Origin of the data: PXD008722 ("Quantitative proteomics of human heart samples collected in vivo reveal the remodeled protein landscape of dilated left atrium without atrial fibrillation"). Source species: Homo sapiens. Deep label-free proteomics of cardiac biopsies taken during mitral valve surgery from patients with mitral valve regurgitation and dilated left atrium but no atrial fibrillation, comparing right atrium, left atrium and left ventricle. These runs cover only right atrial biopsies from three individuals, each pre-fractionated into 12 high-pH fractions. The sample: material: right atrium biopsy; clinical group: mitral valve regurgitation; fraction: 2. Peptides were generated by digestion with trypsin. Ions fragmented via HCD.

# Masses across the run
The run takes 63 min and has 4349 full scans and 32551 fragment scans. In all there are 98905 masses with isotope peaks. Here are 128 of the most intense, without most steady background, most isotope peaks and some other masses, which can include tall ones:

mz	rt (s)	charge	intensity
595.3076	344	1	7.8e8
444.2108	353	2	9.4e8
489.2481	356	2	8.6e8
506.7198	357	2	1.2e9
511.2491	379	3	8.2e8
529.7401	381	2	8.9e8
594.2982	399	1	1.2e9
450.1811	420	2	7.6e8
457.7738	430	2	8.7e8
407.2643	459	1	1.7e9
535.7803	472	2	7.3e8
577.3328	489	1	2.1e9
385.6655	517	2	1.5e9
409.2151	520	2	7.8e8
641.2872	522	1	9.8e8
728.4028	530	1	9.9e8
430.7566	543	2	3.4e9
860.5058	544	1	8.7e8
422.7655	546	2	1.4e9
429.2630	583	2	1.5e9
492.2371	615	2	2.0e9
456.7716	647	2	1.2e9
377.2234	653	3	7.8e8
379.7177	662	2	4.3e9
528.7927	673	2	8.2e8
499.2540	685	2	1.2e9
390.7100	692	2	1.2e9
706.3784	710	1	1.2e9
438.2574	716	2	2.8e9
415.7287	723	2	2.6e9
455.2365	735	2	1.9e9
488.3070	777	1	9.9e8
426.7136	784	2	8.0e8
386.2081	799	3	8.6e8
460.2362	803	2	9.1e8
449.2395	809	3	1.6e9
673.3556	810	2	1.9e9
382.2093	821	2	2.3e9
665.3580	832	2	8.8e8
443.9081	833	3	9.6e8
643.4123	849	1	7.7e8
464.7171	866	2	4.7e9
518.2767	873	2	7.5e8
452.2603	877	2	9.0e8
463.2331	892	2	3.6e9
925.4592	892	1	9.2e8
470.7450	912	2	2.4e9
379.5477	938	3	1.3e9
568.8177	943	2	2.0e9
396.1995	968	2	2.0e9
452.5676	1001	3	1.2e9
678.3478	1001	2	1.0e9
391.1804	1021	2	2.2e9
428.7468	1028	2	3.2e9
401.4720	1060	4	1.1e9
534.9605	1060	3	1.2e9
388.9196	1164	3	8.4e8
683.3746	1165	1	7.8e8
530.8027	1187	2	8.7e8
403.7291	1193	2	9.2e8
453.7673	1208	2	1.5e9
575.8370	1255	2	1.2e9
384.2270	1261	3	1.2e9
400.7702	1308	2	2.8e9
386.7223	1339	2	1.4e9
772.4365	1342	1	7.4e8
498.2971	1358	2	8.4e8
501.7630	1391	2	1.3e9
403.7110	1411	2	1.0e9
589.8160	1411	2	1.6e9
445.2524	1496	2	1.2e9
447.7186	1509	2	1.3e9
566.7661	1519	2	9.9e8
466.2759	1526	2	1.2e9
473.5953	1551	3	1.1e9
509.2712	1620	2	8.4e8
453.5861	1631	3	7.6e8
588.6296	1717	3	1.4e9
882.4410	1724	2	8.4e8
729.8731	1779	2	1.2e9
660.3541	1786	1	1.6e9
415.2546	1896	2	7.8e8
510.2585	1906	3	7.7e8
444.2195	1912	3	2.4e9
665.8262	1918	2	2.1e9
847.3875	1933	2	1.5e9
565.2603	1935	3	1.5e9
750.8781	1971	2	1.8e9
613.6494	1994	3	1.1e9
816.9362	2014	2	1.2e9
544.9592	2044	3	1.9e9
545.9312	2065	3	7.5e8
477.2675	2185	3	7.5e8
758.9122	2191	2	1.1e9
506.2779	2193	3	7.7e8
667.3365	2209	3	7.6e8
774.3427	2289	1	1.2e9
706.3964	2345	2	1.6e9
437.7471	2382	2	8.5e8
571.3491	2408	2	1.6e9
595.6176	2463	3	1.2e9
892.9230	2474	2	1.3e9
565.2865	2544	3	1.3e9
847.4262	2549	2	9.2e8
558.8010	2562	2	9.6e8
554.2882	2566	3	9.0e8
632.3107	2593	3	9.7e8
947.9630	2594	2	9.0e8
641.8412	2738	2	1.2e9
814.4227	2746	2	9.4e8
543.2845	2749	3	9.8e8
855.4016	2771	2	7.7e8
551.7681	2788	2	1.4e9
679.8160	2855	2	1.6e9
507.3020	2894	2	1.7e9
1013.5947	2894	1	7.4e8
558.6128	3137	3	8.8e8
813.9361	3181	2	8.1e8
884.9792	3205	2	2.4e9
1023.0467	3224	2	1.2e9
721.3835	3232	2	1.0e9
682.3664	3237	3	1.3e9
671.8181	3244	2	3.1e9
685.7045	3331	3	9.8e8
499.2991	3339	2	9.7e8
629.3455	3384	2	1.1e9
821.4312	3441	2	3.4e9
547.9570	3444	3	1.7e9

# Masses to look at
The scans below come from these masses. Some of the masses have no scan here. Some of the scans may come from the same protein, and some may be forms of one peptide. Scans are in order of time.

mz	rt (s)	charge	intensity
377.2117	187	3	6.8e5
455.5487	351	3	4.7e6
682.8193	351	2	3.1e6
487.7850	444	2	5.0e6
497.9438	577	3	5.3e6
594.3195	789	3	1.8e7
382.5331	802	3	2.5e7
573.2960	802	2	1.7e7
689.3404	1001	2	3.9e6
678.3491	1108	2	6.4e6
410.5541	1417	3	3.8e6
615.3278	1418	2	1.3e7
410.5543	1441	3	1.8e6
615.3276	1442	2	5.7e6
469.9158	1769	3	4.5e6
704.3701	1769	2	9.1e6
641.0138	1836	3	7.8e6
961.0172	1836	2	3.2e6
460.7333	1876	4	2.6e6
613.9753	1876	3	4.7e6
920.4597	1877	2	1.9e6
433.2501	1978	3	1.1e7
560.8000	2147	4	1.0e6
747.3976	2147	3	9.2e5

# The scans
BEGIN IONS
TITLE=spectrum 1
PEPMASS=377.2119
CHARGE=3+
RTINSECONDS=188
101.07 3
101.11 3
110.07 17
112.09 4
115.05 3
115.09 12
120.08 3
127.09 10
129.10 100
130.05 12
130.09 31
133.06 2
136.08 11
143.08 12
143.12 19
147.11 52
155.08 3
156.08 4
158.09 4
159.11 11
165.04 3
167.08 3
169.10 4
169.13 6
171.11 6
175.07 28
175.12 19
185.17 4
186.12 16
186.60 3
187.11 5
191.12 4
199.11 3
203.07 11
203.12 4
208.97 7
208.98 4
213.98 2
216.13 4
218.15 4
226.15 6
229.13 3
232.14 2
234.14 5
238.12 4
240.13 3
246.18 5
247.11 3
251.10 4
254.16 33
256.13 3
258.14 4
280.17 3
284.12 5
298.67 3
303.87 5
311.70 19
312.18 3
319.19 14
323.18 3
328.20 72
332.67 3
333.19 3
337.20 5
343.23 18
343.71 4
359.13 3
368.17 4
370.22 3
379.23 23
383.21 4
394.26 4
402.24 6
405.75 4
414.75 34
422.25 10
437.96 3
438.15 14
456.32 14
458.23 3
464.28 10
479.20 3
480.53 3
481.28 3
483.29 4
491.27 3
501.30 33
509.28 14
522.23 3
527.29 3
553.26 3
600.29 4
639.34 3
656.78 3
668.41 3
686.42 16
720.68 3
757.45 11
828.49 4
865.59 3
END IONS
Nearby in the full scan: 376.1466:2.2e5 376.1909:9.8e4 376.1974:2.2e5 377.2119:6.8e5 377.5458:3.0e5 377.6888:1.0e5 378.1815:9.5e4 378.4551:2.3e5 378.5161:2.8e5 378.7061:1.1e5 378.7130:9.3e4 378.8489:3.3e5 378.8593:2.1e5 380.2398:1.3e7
Peaks accounted for: y1 at 147.11, y4 at 501.30, y6 at 686.42, y6²⁺ at 343.71, y7 at 757.45, y7²⁺ at 379.23, y8 at 828.49, y8²⁺ at 414.75, y9²⁺ at 464.28, b2 at 203.07, y1-H2O at 129.10, y1-NH3 at 130.09, y2-H2O at 258.14, y4-H2O at 483.29, y6-H2O at 668.41, y7-H2O²⁺ at 370.22, y8-H2O²⁺ at 405.75, b3-H2O at 284.12, a2 at 175.07, internal-AAGK at 328.20, imm. K at 101.11
Likeliest peptide: DSVAAGKPKEK (0.99)
Source protein: Microtubule-associated protein 1B (MAP1B, P46821)

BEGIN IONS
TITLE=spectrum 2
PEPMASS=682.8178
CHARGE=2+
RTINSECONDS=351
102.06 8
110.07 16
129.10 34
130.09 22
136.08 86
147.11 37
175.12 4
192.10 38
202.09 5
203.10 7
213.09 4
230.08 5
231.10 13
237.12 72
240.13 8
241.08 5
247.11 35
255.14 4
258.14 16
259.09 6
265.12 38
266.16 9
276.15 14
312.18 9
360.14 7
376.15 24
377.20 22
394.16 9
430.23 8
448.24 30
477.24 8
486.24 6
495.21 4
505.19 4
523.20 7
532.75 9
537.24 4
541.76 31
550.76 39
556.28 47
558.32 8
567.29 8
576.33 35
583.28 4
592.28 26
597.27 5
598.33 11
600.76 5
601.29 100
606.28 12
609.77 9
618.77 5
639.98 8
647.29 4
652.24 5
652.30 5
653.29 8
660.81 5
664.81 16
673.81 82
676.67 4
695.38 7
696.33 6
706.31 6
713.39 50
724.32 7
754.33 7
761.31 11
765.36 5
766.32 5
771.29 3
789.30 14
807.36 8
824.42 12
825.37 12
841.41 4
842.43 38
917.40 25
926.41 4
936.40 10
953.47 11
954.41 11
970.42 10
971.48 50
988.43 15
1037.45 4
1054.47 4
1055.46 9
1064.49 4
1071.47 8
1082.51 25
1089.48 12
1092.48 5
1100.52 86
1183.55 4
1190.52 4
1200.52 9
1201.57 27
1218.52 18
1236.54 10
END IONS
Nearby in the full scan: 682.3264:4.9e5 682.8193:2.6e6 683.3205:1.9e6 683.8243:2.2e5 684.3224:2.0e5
Peaks accounted for: y1 at 147.11, y2 at 276.15, y3 at 377.20, y4 at 448.24, y5 at 576.33, y6 at 713.39, y7 at 842.43, y8 at 971.48, y8²⁺ at 486.24, y9 at 1100.52, y9²⁺ at 550.76, y10 at 1201.57, y10²⁺ at 601.29, b2 at 265.12, b3 at 394.16, b4 at 523.20, b5 at 652.24, b6 at 789.30, b7 at 917.40, b8 at 988.43, b9 at 1089.48, b10 at 1218.52, b10²⁺ at 609.77, y1-H2O at 129.10, y1-NH3 at 130.09, y2-H2O at 258.14, y4-H2O at 430.23, y5-H2O at 558.32, y6-H2O at 695.38, y7-H2O at 824.42, y8-H2O at 953.47, y8-H2O²⁺ at 477.24, y9-H2O at 1082.51, y9-H2O²⁺ at 541.76, y10-H2O at 1183.55, y10-H2O²⁺ at 592.28, b2-H2O at 247.11, b3-H2O at 376.15, b4-H2O at 505.19, b6-H2O at 771.29, b8-H2O at 970.42, b9-H2O at 1071.47, b10-H2O at 1200.52, b10-H2O²⁺ at 600.76, a2 at 237.12, a4 at 495.21, a6 at 761.31, a10 at 1190.52, p-H2O²⁺ at 673.81, internal-TE-CO at 203.10, internal-TE-H2O at 213.09, internal-TE at 231.10, internal-EE-H2O at 241.08, internal-EE at 259.09, internal-HK at 266.16, internal-TEE at 360.14, imm. E at 102.06, imm. H at 110.07, imm. Y at 136.08
Likeliest peptide: YTEEEHKATEK (0.99)
Source protein: GTPase IMAP family member 4 (GIMAP4, Q9NUV9)

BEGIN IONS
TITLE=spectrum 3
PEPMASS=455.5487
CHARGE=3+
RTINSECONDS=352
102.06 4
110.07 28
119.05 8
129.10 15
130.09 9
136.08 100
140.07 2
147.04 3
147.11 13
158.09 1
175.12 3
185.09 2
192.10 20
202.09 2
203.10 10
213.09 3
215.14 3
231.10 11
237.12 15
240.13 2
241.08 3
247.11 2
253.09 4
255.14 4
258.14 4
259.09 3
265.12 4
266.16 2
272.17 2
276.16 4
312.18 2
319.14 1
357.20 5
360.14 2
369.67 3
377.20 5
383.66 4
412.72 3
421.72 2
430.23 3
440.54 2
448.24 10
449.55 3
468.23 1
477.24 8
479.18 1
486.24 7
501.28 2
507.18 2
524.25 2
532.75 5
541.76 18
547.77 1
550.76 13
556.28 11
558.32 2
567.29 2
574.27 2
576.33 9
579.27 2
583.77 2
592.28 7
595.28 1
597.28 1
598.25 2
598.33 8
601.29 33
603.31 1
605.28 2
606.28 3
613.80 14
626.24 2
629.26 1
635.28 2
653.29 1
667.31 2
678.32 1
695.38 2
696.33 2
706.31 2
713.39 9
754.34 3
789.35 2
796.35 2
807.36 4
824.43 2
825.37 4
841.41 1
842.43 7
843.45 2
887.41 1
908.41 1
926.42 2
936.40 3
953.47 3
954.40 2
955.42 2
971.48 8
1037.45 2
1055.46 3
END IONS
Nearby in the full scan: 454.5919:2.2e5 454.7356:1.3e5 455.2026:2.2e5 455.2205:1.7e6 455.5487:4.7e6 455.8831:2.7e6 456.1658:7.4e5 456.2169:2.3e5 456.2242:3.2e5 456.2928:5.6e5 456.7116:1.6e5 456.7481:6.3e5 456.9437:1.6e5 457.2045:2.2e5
The same neutral mass as scan 2, at another charge and at about the same time. The peaks in common include that scan's y4, y5, y6, y7, y8, y8²⁺, y9²⁺ and y10²⁺.
Peaks accounted for: y1 at 147.11, y2 at 276.16, y3 at 377.20, y4 at 448.24, y5 at 576.33, y6 at 713.39, y6²⁺ at 357.20, y7 at 842.43, y7²⁺ at 421.72, y8 at 971.48, y8²⁺ at 486.24, y9²⁺ at 550.76, y10²⁺ at 601.29, b2 at 265.12, y1-H2O at 129.10, y1-NH3 at 130.09, y2-H2O at 258.14, y4-H2O at 430.23, y5-H2O at 558.32, y6-H2O at 695.38, y7-H2O at 824.43, y7-H2O²⁺ at 412.72, y8-H2O at 953.47, y8-H2O²⁺ at 477.24, y9-H2O²⁺ at 541.76, y10-H2O²⁺ at 592.28, b2-H2O at 247.11, a2 at 237.12, p-H2O³⁺ at 449.55, internal-TE-CO at 203.10, internal-TE-H2O at 213.09, internal-TE at 231.10, internal-EE-H2O at 241.08, internal-EE at 259.09, internal-HK at 266.16, internal-TEE at 360.14, imm. E at 102.06, imm. H at 110.07, imm. Y at 136.08
Likeliest peptide: YTEEEHKATEK (0.99)
Source protein: GTPase IMAP family member 4 (GIMAP4, Q9NUV9)

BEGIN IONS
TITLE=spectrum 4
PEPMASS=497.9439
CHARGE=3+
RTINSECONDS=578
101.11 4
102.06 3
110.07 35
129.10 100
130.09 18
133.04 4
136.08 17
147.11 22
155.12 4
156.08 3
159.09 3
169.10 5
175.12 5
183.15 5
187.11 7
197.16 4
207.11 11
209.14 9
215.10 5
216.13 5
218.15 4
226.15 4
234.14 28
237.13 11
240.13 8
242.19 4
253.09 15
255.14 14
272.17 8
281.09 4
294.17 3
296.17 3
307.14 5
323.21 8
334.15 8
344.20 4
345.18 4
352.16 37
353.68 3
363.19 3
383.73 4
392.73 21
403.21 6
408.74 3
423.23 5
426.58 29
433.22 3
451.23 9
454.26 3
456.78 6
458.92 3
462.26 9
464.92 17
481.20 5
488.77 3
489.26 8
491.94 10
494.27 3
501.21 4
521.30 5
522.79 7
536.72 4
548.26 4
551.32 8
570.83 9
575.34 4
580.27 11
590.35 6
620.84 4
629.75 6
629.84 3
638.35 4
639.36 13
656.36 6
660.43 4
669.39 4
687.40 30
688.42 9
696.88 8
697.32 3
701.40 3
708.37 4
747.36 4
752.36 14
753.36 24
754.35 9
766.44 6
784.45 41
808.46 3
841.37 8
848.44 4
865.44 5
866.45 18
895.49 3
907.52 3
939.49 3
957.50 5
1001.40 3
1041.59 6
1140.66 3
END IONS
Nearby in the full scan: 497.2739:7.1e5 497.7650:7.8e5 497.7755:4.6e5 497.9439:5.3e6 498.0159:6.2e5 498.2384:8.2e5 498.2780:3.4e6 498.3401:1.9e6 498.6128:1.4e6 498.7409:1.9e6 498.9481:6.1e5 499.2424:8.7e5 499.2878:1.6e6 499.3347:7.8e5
Peaks accounted for: y1 at 147.11, y2 at 234.14, y3 at 363.19, y4 at 462.26, y5 at 590.35, y6 at 687.40, y6²⁺ at 344.20, y7 at 784.45, y7²⁺ at 392.73, y8²⁺ at 456.78, y9 at 1041.59, y9²⁺ at 521.30, y10 at 1140.66, y10²⁺ at 570.83, y11²⁺ at 639.36, y11³⁺ at 426.58, y12²⁺ at 696.88, y12³⁺ at 464.92, b2 at 215.10, b3 at 352.16, b4 at 451.23, b5 at 580.27, b6 at 708.37, b7²⁺ at 403.21, b11²⁺ at 629.84, y1-H2O at 129.10, y1-NH3 at 130.09, y2-H2O at 216.13, y3-H2O at 345.18, y6-H2O at 669.39, y7-H2O at 766.44, y7-H2O²⁺ at 383.73, b3-H2O at 334.15, b4-H2O at 433.22, b11-H2O²⁺ at 620.84, a2 at 187.11, a4 at 423.23, p-H2O³⁺ at 491.94, internal-HV-CO at 209.14, internal-KP at 226.15, internal-HV at 237.13, internal-N(deam)H at 253.09, internal-KPP at 323.21, internal-VEKP at 454.26, internal-N(deam)HVE at 481.20, internal-HVEK at 494.27, internal-PPKVE at 551.32, internal-PPKVES at 638.35, imm. K at 101.11, imm. E at 102.06, imm. H at 110.07
Likeliest peptide: VN(deam)HVEKPPKVESK (0.99)
Source protein: Microtubule-associated protein 1B (MAP1B, P46821)

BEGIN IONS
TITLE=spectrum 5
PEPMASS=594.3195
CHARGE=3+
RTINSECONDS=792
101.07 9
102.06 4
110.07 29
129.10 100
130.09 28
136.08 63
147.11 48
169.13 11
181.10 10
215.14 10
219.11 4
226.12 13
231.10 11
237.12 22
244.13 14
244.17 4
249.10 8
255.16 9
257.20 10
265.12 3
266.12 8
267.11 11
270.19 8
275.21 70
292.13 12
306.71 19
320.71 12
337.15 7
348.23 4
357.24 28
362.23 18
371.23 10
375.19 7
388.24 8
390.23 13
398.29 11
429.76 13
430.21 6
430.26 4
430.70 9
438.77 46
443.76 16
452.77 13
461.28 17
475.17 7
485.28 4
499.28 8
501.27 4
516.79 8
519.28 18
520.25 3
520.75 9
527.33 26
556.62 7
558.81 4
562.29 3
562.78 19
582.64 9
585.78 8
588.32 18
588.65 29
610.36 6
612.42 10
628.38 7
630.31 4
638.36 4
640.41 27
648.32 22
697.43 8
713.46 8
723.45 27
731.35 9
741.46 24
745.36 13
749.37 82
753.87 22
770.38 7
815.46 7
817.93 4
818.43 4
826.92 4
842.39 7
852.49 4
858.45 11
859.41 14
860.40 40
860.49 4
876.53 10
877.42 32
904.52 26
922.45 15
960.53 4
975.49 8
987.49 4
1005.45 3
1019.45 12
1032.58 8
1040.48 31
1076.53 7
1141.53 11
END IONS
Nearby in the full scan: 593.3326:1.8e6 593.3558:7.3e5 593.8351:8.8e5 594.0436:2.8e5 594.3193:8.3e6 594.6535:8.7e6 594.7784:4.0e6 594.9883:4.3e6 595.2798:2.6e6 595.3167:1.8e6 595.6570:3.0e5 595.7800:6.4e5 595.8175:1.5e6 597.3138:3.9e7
Peaks accounted for: no ion series assigned
Likeliest peptide: none found

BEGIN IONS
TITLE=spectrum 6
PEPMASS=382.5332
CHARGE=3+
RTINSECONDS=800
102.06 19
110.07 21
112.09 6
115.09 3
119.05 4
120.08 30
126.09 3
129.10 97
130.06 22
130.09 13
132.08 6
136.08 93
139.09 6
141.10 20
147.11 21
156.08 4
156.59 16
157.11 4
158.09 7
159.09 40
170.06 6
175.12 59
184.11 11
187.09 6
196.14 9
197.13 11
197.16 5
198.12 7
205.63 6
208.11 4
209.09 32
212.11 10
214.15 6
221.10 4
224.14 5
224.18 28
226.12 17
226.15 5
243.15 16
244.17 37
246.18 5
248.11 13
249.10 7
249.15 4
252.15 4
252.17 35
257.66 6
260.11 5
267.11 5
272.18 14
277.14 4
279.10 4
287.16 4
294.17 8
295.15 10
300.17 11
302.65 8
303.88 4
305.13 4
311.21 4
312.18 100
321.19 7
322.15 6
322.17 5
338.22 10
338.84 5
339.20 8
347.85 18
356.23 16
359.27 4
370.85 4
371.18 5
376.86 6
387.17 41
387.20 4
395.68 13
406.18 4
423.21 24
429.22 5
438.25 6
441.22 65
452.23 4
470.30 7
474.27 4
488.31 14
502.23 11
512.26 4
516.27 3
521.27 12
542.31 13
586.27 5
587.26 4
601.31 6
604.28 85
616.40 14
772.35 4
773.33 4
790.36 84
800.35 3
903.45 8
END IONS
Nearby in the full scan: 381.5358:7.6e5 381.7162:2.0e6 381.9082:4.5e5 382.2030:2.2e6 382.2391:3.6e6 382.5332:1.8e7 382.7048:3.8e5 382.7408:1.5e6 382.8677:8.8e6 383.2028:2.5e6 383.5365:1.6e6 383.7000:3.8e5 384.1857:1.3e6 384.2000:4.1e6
Peaks accounted for: y1 at 175.12, y2 at 312.18, y2²⁺ at 156.59, y3 at 441.22, y4 at 604.28, y4²⁺ at 302.65, y5 at 790.36, y5²⁺ at 395.68, y6 at 903.45, y6²⁺ at 452.23, y7²⁺ at 516.27, b2 at 243.15, b3 at 356.23, b4 at 542.31, y1-H2O at 157.11, y1-NH3 at 158.09, y2-H2O at 294.17, y2-NH3 at 295.15, y3-H2O at 423.21, y3-H2O²⁺ at 212.11, y4-H2O at 586.27, y4-NH3 at 587.26, y5-H2O at 772.35, y5-NH3 at 773.33, y5-NH3²⁺ at 387.17, b2-NH3 at 226.12, b3-H2O at 338.22, b3-NH3 at 339.20, p-NH3³⁺ at 376.86, internal-EH-H2O at 249.10, internal-EH at 267.11, internal-IW-CO at 272.18, internal-IW at 300.17, imm. E at 102.06, imm. H at 110.07, imm. R-NH3 at 112.09, imm. Y at 136.08, imm. W at 159.09
Likeliest peptide: NKIWYEHR (0.99)
Source protein: Isocitrate dehydrogenase [NADP], mitochondrial (IDH2, P48735)

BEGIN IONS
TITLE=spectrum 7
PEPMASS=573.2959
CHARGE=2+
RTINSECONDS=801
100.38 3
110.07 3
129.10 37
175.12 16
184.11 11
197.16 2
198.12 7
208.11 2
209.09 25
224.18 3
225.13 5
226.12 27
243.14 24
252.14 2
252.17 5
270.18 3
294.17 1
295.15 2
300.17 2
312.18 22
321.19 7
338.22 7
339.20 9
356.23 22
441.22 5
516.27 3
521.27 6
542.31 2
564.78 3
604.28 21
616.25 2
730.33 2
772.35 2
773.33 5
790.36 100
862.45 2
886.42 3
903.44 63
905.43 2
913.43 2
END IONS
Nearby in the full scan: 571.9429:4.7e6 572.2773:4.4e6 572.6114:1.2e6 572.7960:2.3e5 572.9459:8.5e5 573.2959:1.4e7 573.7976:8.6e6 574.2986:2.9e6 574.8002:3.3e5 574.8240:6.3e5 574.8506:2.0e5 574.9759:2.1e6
Same neutral mass as scan 6, at another charge and at about the same time. Recurring here: that scan's b4, y1, y2, y3, y4, y5, y6 and y7²⁺.
Peaks accounted for: y1 at 175.12, y2 at 312.18, y3 at 441.22, y4 at 604.28, y5 at 790.36, y6 at 903.44, y7²⁺ at 516.27, b2 at 243.14, b3 at 356.23, b4 at 542.31, y2-H2O at 294.17, y2-NH3 at 295.15, y5-H2O at 772.35, y5-NH3 at 773.33, y6-NH3 at 886.42, b2-H2O at 225.13, b2-NH3 at 226.12, b3-H2O at 338.22, b3-NH3 at 339.20, p-NH3²⁺ at 564.78, internal-IW at 300.17, internal-WYEH at 616.25, imm. H at 110.07
Likeliest peptide: NKIWYEHR (0.99)
Source protein: Isocitrate dehydrogenase [NADP], mitochondrial (IDH2, P48735)

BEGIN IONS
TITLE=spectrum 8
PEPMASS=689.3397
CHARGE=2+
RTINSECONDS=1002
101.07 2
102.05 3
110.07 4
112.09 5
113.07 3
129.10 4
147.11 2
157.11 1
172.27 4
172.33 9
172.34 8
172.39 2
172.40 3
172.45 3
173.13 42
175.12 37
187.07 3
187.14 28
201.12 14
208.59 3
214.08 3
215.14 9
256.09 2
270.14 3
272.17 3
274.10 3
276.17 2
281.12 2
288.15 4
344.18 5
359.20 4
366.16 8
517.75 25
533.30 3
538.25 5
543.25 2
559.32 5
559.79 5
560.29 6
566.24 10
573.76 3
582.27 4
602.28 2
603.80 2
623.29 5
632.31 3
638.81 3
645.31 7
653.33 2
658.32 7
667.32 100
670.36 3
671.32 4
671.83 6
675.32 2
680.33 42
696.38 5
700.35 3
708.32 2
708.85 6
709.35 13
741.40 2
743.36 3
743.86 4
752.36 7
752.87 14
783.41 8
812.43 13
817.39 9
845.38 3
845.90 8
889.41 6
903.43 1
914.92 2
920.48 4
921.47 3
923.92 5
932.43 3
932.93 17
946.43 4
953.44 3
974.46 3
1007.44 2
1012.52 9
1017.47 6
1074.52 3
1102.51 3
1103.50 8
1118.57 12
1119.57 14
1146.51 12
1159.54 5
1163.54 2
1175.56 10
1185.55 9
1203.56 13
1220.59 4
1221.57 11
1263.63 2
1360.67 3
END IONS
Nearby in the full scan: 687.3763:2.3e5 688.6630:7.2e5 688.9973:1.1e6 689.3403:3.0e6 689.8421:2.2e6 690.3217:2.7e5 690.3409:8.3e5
Peaks accounted for: y1 at 175.12, y2 at 276.17, y5 at 533.30, y6 at 670.36, y7 at 741.40, y8 at 812.43, y10 at 1012.52, y11 at 1163.54, y11²⁺ at 582.27, y12²⁺ at 638.81, b2 at 215.14, b3 at 366.16, b5 at 566.24, b7 at 708.32, b11 at 1102.51, b12 at 1203.56, b12²⁺ at 602.28, y1-H2O at 157.11, y6-NH3 at 653.33, y11-NH3 at 1146.51, y11-NH3²⁺ at 573.76, b12-H2O at 1185.55, a2 at 187.14, a5 at 538.25, a11 at 1074.52, a12 at 1175.56, p-H2O²⁺ at 680.33, imm. E at 102.05, imm. H at 110.07, imm. R-NH3 at 112.09
Likeliest peptide: TIEAEAAHGTVTR with a sodium ion in place of a proton (+21.982 Da); the site is not settled (0.90)
Source protein: Isocitrate dehydrogenase [NADP], mitochondrial (IDH2, P48735)

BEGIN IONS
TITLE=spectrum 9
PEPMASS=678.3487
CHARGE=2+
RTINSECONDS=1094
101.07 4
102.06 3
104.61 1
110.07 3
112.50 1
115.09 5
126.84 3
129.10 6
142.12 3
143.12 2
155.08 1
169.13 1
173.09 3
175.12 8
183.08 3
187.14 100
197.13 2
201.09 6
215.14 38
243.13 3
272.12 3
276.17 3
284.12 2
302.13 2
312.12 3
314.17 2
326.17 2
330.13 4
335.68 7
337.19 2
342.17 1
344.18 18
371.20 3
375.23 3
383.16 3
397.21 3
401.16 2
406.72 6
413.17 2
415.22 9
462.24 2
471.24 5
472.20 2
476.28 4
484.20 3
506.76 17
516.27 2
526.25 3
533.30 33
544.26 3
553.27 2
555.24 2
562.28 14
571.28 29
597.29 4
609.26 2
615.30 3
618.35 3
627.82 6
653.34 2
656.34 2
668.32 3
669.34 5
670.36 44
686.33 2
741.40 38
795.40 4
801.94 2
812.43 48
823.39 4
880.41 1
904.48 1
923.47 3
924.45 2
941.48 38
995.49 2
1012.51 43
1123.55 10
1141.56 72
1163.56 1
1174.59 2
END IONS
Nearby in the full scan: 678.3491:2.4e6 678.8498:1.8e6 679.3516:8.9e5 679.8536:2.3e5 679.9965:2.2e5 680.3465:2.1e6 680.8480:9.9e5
Compared with scan 8, this peptide measures about 21.98 Da lighter. The peaks in common include that scan's b2, y1, y2, y5, y6, y7, y8 and y10. Shifted by that mass, divided by the ion's charge: scan 8's b3 to 344.18, b5 to 544.26, b7 to 686.33, y11 to 1141.56, y11²⁺ to 571.28.
Peaks accounted for: y1 at 175.12, y2 at 276.17, y3 at 375.23, y4 at 476.28, y5 at 533.30, y6 at 670.36, y6²⁺ at 335.68, y7 at 741.40, y7²⁺ at 371.20, y8 at 812.43, y8²⁺ at 406.72, y9 at 941.48, y9²⁺ at 471.24, y10 at 1012.51, y10²⁺ at 506.76, y11 at 1141.56, y11²⁺ at 571.28, y12²⁺ at 627.82, b2 at 215.14, b3 at 344.18, b4 at 415.22, b5 at 544.26, b6 at 615.30, b7 at 686.33, b8 at 823.39, b9 at 880.41, y6-NH3 at 653.34, y9-H2O at 923.47, y9-NH3 at 924.45, y9-H2O²⁺ at 462.24, y10-NH3 at 995.49, y11-H2O at 1123.55, y11-H2O²⁺ at 562.28, b2-H2O at 197.13, b3-H2O at 326.17, b4-H2O at 397.21, b5-H2O at 526.25, b6-H2O at 597.29, b7-H2O at 668.32, b12-H2O at 1163.56, a2 at 187.14, a5 at 516.27, a8 at 795.40, p-H2O²⁺ at 669.34, internal-EA-CO at 173.09, internal-EA-H2O at 183.08, internal-EA at 201.09, internal-IE at 243.13, internal-AEA at 272.12, internal-EAE-H2O at 312.12, internal-IEA at 314.17, internal-EAE at 330.13, internal-EAEA at 401.16, imm. E at 102.06, imm. H at 110.07
Likeliest peptide: TIEAEAAHGTVTR (0.99)
Source protein: Isocitrate dehydrogenase [NADP], mitochondrial (IDH2, P48735)

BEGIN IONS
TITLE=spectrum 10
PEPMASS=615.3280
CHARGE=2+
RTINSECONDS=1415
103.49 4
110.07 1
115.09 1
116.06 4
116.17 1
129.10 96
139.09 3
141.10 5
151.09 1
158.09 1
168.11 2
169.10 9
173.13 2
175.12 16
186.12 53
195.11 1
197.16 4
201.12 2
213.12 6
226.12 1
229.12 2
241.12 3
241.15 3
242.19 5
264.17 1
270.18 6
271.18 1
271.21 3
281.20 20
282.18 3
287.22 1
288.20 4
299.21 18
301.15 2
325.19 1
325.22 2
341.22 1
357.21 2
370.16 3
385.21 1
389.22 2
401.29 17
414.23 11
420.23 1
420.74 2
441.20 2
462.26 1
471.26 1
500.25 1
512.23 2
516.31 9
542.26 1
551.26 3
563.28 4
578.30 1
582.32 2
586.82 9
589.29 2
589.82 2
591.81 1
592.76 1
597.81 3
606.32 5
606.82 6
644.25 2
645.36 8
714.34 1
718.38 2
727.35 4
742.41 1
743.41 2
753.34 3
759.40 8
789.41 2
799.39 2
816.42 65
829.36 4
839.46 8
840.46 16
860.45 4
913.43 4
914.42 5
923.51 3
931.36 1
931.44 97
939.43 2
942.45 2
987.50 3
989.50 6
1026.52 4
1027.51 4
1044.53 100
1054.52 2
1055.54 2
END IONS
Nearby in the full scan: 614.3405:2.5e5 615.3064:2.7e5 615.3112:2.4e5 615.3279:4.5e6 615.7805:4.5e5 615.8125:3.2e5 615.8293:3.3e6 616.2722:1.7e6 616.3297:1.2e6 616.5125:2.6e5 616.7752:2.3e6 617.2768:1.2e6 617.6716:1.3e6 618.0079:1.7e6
Peaks accounted for: y1 at 175.12, y2 at 288.20, y3 at 401.29, y4 at 516.31, y5 at 645.36, y6 at 759.40, y7 at 816.42, y8 at 931.44, y9 at 1044.53, y10²⁺ at 586.82, b2 at 186.12, b3 at 299.21, b4 at 414.23, b7 at 714.34, b8 at 829.36, b9 at 942.45, b10 at 1055.54, y1-NH3 at 158.09, y2-NH3 at 271.18, y7-NH3 at 799.39, y8-H2O at 913.43, y8-NH3 at 914.42, y9-H2O at 1026.52, y9-NH3 at 1027.51, y10-NH3²⁺ at 578.30, b2-H2O at 168.11, b2-NH3 at 169.10, b3-H2O at 281.20, b3-NH3 at 282.18, a3 at 271.21, p-H2O²⁺ at 606.32, p-NH3²⁺ at 606.82, internal-LD-CO at 201.12, internal-LD at 229.12, internal-KL at 242.19, internal-KLD at 357.21
Likeliest peptide: GKLDGNQ(deam)DLIR (0.98)
Source protein: Isocitrate dehydrogenase [NADP], mitochondrial (IDH2, P48735)

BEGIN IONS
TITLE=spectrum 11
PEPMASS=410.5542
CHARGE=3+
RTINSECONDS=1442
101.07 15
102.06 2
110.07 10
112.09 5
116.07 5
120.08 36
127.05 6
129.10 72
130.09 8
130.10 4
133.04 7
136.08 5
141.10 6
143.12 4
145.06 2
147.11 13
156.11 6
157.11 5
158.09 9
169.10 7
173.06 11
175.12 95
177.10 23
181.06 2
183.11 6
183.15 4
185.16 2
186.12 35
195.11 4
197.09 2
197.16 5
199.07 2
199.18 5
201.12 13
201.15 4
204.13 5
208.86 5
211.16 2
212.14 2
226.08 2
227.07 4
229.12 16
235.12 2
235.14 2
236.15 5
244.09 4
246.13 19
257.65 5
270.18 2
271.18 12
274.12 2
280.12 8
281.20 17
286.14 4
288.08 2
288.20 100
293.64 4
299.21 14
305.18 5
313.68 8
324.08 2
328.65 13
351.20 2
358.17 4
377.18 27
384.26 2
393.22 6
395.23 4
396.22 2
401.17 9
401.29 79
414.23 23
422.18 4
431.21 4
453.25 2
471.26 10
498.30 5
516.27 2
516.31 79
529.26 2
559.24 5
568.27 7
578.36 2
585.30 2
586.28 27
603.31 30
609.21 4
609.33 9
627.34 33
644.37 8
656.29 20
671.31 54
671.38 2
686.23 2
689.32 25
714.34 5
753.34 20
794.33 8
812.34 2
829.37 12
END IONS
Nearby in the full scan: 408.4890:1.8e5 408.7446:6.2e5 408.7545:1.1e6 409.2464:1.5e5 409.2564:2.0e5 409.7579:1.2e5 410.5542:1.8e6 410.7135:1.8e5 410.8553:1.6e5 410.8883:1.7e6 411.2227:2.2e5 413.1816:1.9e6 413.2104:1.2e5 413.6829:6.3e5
The same neutral mass as scan 10, at another charge and at about the same time. A modification may sit on another residue here, which would move the fragments between the two sites. Recurring here: scan 10's b3, b4, b7, b8, y1, y2, y3 and y4.
Peaks accounted for: y1 at 175.12, y2 at 288.20, y3 at 401.29, y3²⁺ at 201.15, y4 at 516.31, y5 at 644.37, b2 at 186.12, b3 at 299.21, b4 at 414.23, b5 at 471.26, b6 at 586.28, b6²⁺ at 293.64, b7 at 714.34, b8 at 829.37, y1-H2O at 157.11, y1-NH3 at 158.09, y2-NH3 at 271.18, y3-NH3 at 384.26, y4-H2O at 498.30, y5-NH3 at 627.34, y5-H2O²⁺ at 313.68, b2-NH3 at 169.10, b3-H2O at 281.20, b3-H2O²⁺ at 141.10, b4-H2O at 396.22, b5-H2O at 453.25, b6-H2O at 568.27, b8-NH3 at 812.34, internal-DG-CO at 145.06, internal-DG at 173.06, internal-LD-CO at 201.12, internal-LD at 229.12, internal-N(deam)Q at 244.09, internal-LDG at 286.14, internal-DGN(deam) at 288.08, internal-LDGN(deam) at 401.17, imm. Q at 101.07, imm. R-NH3 at 112.09
Likeliest peptide: GKLDGN(deam)QDLIR (0.99)
Source protein: Isocitrate dehydrogenase [NADP], mitochondrial (IDH2, P48735)

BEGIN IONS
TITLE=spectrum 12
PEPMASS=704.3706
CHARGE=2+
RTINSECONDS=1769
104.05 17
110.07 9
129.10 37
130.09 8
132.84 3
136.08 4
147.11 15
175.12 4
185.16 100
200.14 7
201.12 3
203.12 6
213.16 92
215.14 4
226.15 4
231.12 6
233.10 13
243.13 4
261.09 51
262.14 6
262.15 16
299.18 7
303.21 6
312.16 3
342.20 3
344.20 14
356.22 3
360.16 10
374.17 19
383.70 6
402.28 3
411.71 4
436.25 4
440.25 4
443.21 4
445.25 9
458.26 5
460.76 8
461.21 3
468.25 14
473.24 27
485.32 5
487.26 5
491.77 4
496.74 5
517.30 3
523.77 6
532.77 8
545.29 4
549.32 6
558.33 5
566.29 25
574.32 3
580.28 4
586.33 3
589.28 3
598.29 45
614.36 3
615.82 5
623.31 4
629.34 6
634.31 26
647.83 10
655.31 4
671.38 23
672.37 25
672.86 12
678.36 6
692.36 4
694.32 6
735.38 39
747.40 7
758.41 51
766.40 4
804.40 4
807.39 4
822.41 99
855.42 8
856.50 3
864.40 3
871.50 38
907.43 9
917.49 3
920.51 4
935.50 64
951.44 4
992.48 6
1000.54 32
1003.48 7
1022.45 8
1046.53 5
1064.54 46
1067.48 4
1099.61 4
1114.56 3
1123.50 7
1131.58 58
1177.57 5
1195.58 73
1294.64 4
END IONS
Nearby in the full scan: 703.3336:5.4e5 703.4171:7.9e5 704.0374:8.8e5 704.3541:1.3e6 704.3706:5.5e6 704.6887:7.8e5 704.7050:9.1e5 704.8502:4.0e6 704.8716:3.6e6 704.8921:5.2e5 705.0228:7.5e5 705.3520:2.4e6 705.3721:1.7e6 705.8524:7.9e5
Peaks accounted for: y1 at 147.11, y2 at 303.21, y3 at 402.28, y4 at 549.32, y5 at 678.36, y6 at 735.38, y7 at 822.41, y7²⁺ at 411.71, y8 at 935.50, y8²⁺ at 468.25, y9 at 1064.54, y9²⁺ at 532.77, y10 at 1195.58, y10²⁺ at 598.29, y11 at 1294.64, y11²⁺ at 647.83, b2 at 213.16, b3 at 344.20, b4 at 473.24, b5 at 586.33, y1-H2O at 129.10, y1-NH3 at 130.09, y4-CH4SO at 485.32, y5-CH4SO at 614.36, y6-CH4SO at 671.38, y7-CH4SO at 758.41, y7-H2O at 804.40, y8-CH4SO at 871.50, y8-H2O at 917.49, y8-CH4SO²⁺ at 436.25, y9-CH4SO at 1000.54, y9-H2O at 1046.53, y9-H2O²⁺ at 523.77, y10-CH4SO at 1131.58, y10-H2O at 1177.57, y10-CH4SO²⁺ at 566.29, y10-H2O²⁺ at 589.28, y11-CH4SO²⁺ at 615.82, a2 at 185.16, a4 at 445.25, a5 at 558.33, p-CH4SO²⁺ at 672.37, internal-LS at 201.12, internal-VM-CO at 203.12, internal-EL-CO at 215.14, internal-VM at 231.12, internal-ME-CO at 233.10, internal-EL at 243.13, internal-ME at 261.09, internal-VME at 360.16, internal-MEL at 374.17, internal-MELS at 461.21, imm. M at 104.05
Likeliest peptide: LVMELSGEM(ox)VRK (0.99)
Source protein: NADH dehydrogenase [ubiquinone] iron-sulfur protein 2, mitochondrial (NDUFS2, O75306)

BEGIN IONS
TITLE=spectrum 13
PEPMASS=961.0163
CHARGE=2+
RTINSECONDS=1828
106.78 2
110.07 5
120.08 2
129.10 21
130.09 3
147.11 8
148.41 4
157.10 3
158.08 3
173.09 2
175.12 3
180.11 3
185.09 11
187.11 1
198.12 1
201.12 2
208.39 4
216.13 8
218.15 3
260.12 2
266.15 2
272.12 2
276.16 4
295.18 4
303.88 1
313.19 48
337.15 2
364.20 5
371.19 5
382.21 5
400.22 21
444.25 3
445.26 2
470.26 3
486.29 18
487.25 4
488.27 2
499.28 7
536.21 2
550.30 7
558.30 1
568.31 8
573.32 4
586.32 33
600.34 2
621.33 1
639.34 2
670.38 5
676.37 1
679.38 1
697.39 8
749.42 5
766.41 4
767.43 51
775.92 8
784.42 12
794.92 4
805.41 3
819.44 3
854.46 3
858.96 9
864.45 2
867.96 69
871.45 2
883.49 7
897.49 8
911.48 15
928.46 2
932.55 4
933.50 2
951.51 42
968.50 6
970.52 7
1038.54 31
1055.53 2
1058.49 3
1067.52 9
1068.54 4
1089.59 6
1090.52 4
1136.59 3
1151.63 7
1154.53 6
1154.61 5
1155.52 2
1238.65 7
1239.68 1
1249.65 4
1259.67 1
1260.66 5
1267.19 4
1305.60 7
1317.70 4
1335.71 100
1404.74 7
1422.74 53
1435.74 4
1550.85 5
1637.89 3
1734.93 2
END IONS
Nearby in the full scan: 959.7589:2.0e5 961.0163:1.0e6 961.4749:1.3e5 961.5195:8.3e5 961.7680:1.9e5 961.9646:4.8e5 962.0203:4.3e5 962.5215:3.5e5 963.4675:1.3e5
Peaks accounted for: y1 at 147.11, y2 at 276.16, y4 at 486.29, y5 at 573.32, y6 at 670.38, y7 at 767.43, y8 at 854.46, y9 at 951.51, y10 at 1038.54, y11 at 1151.63, y12 at 1238.65, y13 at 1335.71, y14 at 1422.74, y15 at 1550.85, y15²⁺ at 775.92, y16 at 1637.89, y16²⁺ at 819.44, y17 at 1734.93, y17²⁺ at 867.96, y18²⁺ at 911.48, b2 at 187.11, b4 at 371.19, b5 at 499.28, b6 at 586.32, b9 at 883.49, b10 at 970.52, b12 at 1154.61, b15 at 1435.74, y1-H2O at 129.10, y1-NH3 at 130.09, y7-H2O at 749.42, y9-H2O at 933.50, y13-H2O at 1317.70, y14-H2O at 1404.74, y17-H2O²⁺ at 858.96, b3-H2O at 266.15, b6-H2O at 568.31, b12-H2O at 1136.59, internal-SP-CO at 157.10, internal-SP at 185.09, internal-SK-H2O at 198.12, internal-SL at 201.12, internal-SK at 216.13, internal-SPS at 272.12, internal-PSK-H2O at 295.18, internal-PSK at 313.19, internal-SPSK at 400.22, internal-PPSPLE at 621.33
Likeliest peptide: VSPSKSPSLSPSPPSPLEK (0.99)
Source protein: Microtubule-associated protein 1B (MAP1B, P46821)

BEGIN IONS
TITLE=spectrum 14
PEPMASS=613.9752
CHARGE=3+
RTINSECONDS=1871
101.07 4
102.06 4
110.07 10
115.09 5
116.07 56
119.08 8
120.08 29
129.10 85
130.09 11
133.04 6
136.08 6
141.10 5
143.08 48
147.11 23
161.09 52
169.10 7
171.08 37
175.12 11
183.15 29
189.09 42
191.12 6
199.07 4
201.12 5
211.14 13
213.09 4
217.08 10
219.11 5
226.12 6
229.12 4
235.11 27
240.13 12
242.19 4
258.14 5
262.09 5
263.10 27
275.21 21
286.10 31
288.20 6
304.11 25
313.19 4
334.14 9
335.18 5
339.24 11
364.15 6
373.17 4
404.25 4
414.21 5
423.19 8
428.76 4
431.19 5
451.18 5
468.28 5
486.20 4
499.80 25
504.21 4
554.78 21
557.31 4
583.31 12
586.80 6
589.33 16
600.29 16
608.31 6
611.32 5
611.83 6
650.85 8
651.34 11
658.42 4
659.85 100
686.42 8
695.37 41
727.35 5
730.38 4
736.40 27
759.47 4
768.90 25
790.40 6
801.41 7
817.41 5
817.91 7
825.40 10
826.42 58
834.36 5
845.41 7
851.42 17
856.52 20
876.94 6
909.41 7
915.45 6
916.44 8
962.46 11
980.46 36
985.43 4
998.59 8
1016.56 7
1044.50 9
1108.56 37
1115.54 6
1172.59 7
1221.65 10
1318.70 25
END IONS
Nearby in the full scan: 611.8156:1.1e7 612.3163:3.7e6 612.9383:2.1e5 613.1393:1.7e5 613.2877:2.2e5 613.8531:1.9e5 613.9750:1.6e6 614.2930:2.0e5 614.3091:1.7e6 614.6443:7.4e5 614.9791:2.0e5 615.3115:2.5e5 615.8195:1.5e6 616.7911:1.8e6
Peaks accounted for: y1 at 147.11, y2 at 275.21, y3 at 404.25, y5 at 589.33, y6 at 736.40, y7 at 851.42, y8 at 980.46, y9 at 1108.56, y9²⁺ at 554.78, y10 at 1221.65, y10²⁺ at 611.32, y11 at 1318.70, y11²⁺ at 659.85, y12²⁺ at 695.37, y13²⁺ at 768.90, y14²⁺ at 826.42, y15²⁺ at 876.94, b2 at 189.09, b3 at 304.11, b4 at 451.18, y1-H2O at 129.10, y1-NH3 at 130.09, y4-NH3²⁺ at 258.14, y8-H2O at 962.46, y11-H2O²⁺ at 650.85, y11-NH3²⁺ at 651.34, y14-H2O²⁺ at 817.41, y14-NH3²⁺ at 817.91, b2-H2O at 171.08, b3-H2O at 286.10, b5-H2O at 504.21, a2 at 161.09, a4 at 423.19, internal-AP-CO at 141.10, internal-AP at 169.10, internal-PI-CO at 183.15, internal-FA-CO at 191.12, internal-TD-H2O at 199.07, internal-PI at 211.14, internal-TD at 217.08, internal-FA at 219.11, internal-DF-CO at 235.11, internal-IK at 242.19, internal-DF at 263.10, internal-DFA at 334.14, internal-PIK at 339.24, internal-TDF at 364.15, internal-KED at 373.17, internal-DFAP at 431.19, internal-PIKE at 468.28, internal-PIKED at 583.31, internal-PIKEDF at 730.38, imm. Q at 101.07, imm. E at 102.06, imm. F at 120.08, y10²⁺ iso1 at 611.83
Likeliest peptide: STDFAPIKEDFGQEKK (0.99)
Source protein: Microtubule-associated protein 1B (MAP1B, P46821)

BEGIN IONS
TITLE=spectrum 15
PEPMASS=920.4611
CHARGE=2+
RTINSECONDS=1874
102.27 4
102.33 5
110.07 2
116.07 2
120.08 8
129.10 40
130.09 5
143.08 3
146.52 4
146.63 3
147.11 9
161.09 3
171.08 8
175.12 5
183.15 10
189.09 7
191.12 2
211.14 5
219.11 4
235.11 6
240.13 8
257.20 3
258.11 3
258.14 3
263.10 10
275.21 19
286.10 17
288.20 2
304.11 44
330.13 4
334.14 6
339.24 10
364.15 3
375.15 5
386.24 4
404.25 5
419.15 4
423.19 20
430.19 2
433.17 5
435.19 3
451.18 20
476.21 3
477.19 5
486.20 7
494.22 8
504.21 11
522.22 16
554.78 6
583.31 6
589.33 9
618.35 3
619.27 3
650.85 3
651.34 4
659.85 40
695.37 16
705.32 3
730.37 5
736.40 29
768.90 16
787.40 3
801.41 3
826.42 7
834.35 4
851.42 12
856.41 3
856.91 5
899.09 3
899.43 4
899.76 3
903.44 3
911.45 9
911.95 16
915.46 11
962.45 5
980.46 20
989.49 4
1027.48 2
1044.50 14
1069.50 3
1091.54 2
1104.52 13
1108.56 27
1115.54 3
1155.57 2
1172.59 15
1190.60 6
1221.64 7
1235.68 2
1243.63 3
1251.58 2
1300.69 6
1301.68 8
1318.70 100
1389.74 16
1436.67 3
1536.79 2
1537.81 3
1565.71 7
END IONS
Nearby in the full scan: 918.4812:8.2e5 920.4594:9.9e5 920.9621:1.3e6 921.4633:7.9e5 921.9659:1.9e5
The same neutral mass as scan 14, in a different charge state and at about the same time. Shared peaks include scan 14's y9, y9²⁺, y10, y11, y11²⁺, y12²⁺, y13²⁺ and y14²⁺.
Peaks accounted for: y1 at 147.11, y2 at 275.21, y3 at 404.25, y5 at 589.33, y6 at 736.40, y7 at 851.42, y8 at 980.46, y9 at 1108.56, y9²⁺ at 554.78, y10 at 1221.64, y11 at 1318.70, y11²⁺ at 659.85, y12 at 1389.74, y12²⁺ at 695.37, y13 at 1536.79, y13²⁺ at 768.90, y14²⁺ at 826.42, b2 at 189.09, b3 at 304.11, b4 at 451.18, b5 at 522.22, b6 at 619.27, b9 at 989.49, b10 at 1104.52, b11 at 1251.58, b13 at 1436.67, b14 at 1565.71, y1-H2O at 129.10, y1-NH3 at 130.09, y2-H2O at 257.20, y3-H2O at 386.24, y8-H2O at 962.45, y9-NH3 at 1091.54, y11-H2O at 1300.69, y11-H2O²⁺ at 650.85, y11-NH3²⁺ at 651.34, b2-H2O at 171.08, b3-H2O at 286.10, b4-H2O at 433.17, b5-H2O at 504.21, a2 at 161.09, a4 at 423.19, a5 at 494.22, p-H2O²⁺ at 911.45, internal-PI-CO at 183.15, internal-FA-CO at 191.12, internal-PI at 211.14, internal-FA at 219.11, internal-DF-CO at 235.11, internal-KE-H2O at 240.13, internal-QE at 258.11, internal-KE at 258.14, internal-DF at 263.10, internal-DFA at 334.14, internal-PIK at 339.24, internal-TDF at 364.15, internal-TDFA at 435.19, internal-PIKED at 583.31, internal-PIKEDF at 730.37, imm. F at 120.08, p-H2O²⁺ iso1 at 911.95, y11-H2O iso1 at 1301.68, y13 iso1 at 1537.81
Likeliest peptide: STDFAPIKEDFGQEKK (0.99)
Source protein: Microtubule-associated protein 1B (MAP1B, P46821)

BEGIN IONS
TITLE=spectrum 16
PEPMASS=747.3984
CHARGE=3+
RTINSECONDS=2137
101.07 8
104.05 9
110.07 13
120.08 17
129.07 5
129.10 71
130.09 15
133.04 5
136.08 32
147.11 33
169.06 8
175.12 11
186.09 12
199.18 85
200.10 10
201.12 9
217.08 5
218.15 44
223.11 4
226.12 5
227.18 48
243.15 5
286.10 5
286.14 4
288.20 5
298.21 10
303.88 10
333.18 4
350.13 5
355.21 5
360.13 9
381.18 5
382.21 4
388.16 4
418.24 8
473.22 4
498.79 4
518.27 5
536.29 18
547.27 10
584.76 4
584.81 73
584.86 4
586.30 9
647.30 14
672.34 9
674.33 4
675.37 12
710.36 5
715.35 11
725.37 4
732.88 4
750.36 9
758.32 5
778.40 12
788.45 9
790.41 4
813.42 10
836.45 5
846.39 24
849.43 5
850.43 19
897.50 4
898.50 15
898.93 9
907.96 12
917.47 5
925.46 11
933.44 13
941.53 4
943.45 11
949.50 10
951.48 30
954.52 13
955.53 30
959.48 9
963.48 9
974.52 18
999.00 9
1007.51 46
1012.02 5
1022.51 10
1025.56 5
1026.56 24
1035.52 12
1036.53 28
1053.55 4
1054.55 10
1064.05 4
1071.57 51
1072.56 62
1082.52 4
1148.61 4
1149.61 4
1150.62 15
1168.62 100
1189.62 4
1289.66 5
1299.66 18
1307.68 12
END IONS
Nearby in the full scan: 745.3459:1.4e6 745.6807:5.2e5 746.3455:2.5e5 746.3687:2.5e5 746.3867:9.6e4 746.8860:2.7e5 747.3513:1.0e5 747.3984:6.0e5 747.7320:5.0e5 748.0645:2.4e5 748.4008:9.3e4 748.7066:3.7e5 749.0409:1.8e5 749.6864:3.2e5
Peaks accounted for: y1 at 147.11, y2 at 218.15, y3 at 333.18, y5 at 547.27, y6 at 675.37, y7 at 788.45, y9 at 974.52, y10 at 1071.57, y10²⁺ at 536.29, y11 at 1168.62, y11²⁺ at 584.81, y12 at 1299.66, y16²⁺ at 907.96, y18²⁺ at 1007.51, y19²⁺ at 1064.05, b2 at 227.18, b3 at 298.21, b5 at 586.30, b7 at 813.42, b9 at 1072.56, b18²⁺ at 1012.02, y1-H2O at 129.10, y1-NH3 at 130.09, y2-NH3 at 201.12, y10-H2O at 1053.55, y11-H2O at 1150.62, y17-NH3²⁺ at 963.48, b9-H2O at 1054.55, a2 at 199.18, internal-AQ at 200.10, internal-NK at 243.15, internal-AQC(cam) at 360.13, internal-PPGE at 381.18, internal-C(cam)LN at 388.16, internal-IAQC(cam) at 473.22, imm. Q at 101.07, imm. M at 104.05, imm. C(cam) at 133.04
Likeliest peptide: IIAQC(cam)LNKMPPGEIKVDDAK (0.99)
Source protein: NADH dehydrogenase [ubiquinone] iron-sulfur protein 2, mitochondrial (NDUFS2, O75306)

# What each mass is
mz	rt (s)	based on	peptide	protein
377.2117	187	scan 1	DSVAAGKPKEK	MAP1B
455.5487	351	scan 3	YTEEEHKATEK	GIMAP4
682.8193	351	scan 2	YTEEEHKATEK	GIMAP4
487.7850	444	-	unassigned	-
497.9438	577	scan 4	VN(deam)HVEKPPKVESK	MAP1B
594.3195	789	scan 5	unassigned	-
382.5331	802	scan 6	NKIWYEHR	IDH2
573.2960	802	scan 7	NKIWYEHR	IDH2
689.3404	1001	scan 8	TIEAEAAHGTVTR with a sodium ion in place of a proton (+21.982 Da) (unlocalised)	IDH2
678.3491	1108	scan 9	TIEAEAAHGTVTR	IDH2
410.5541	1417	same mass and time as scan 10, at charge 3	GKLDGNQ(deam)DLIR	IDH2
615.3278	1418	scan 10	GKLDGNQ(deam)DLIR	IDH2
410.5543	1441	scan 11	GKLDGN(deam)QDLIR	IDH2
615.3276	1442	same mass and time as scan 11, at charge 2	GKLDGN(deam)QDLIR	IDH2
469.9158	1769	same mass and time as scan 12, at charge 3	LVMELSGEM(ox)VRK	NDUFS2
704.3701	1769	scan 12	LVMELSGEM(ox)VRK	NDUFS2
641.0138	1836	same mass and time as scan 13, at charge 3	VSPSKSPSLSPSPPSPLEK	MAP1B
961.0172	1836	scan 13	VSPSKSPSLSPSPPSPLEK	MAP1B
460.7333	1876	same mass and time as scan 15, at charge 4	STDFAPIKEDFGQEKK	MAP1B
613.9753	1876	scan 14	STDFAPIKEDFGQEKK	MAP1B
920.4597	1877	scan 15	STDFAPIKEDFGQEKK	MAP1B
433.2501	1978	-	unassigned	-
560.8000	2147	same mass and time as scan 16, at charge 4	IIAQC(cam)LNKMPPGEIKVDDAK	NDUFS2
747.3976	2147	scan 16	IIAQC(cam)LNKMPPGEIKVDDAK	NDUFS2

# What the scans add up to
- Scans 1, 4, 13, 14 and 15: 4 peptides of Microtubule-associated protein 1B (MAP1B, P46821). These scans cover residues 571-583, 769-779, 1251-1269 and 1462-1477 of its 2468 residues.
- Scans 6, 7, 8, 9, 10 and 11: 3 peptides of Isocitrate dehydrogenase [NADP], mitochondrial (IDH2, P48735). These scans cover residues 281-288, 341-353 and 383-393 of its 452 residues.
- Scans 12 and 16: 2 peptides of NADH dehydrogenase [ubiquinone] iron-sulfur protein 2, mitochondrial (NDUFS2, O75306). These scans cover residues 97-108 and 343-362 of its 463 residues.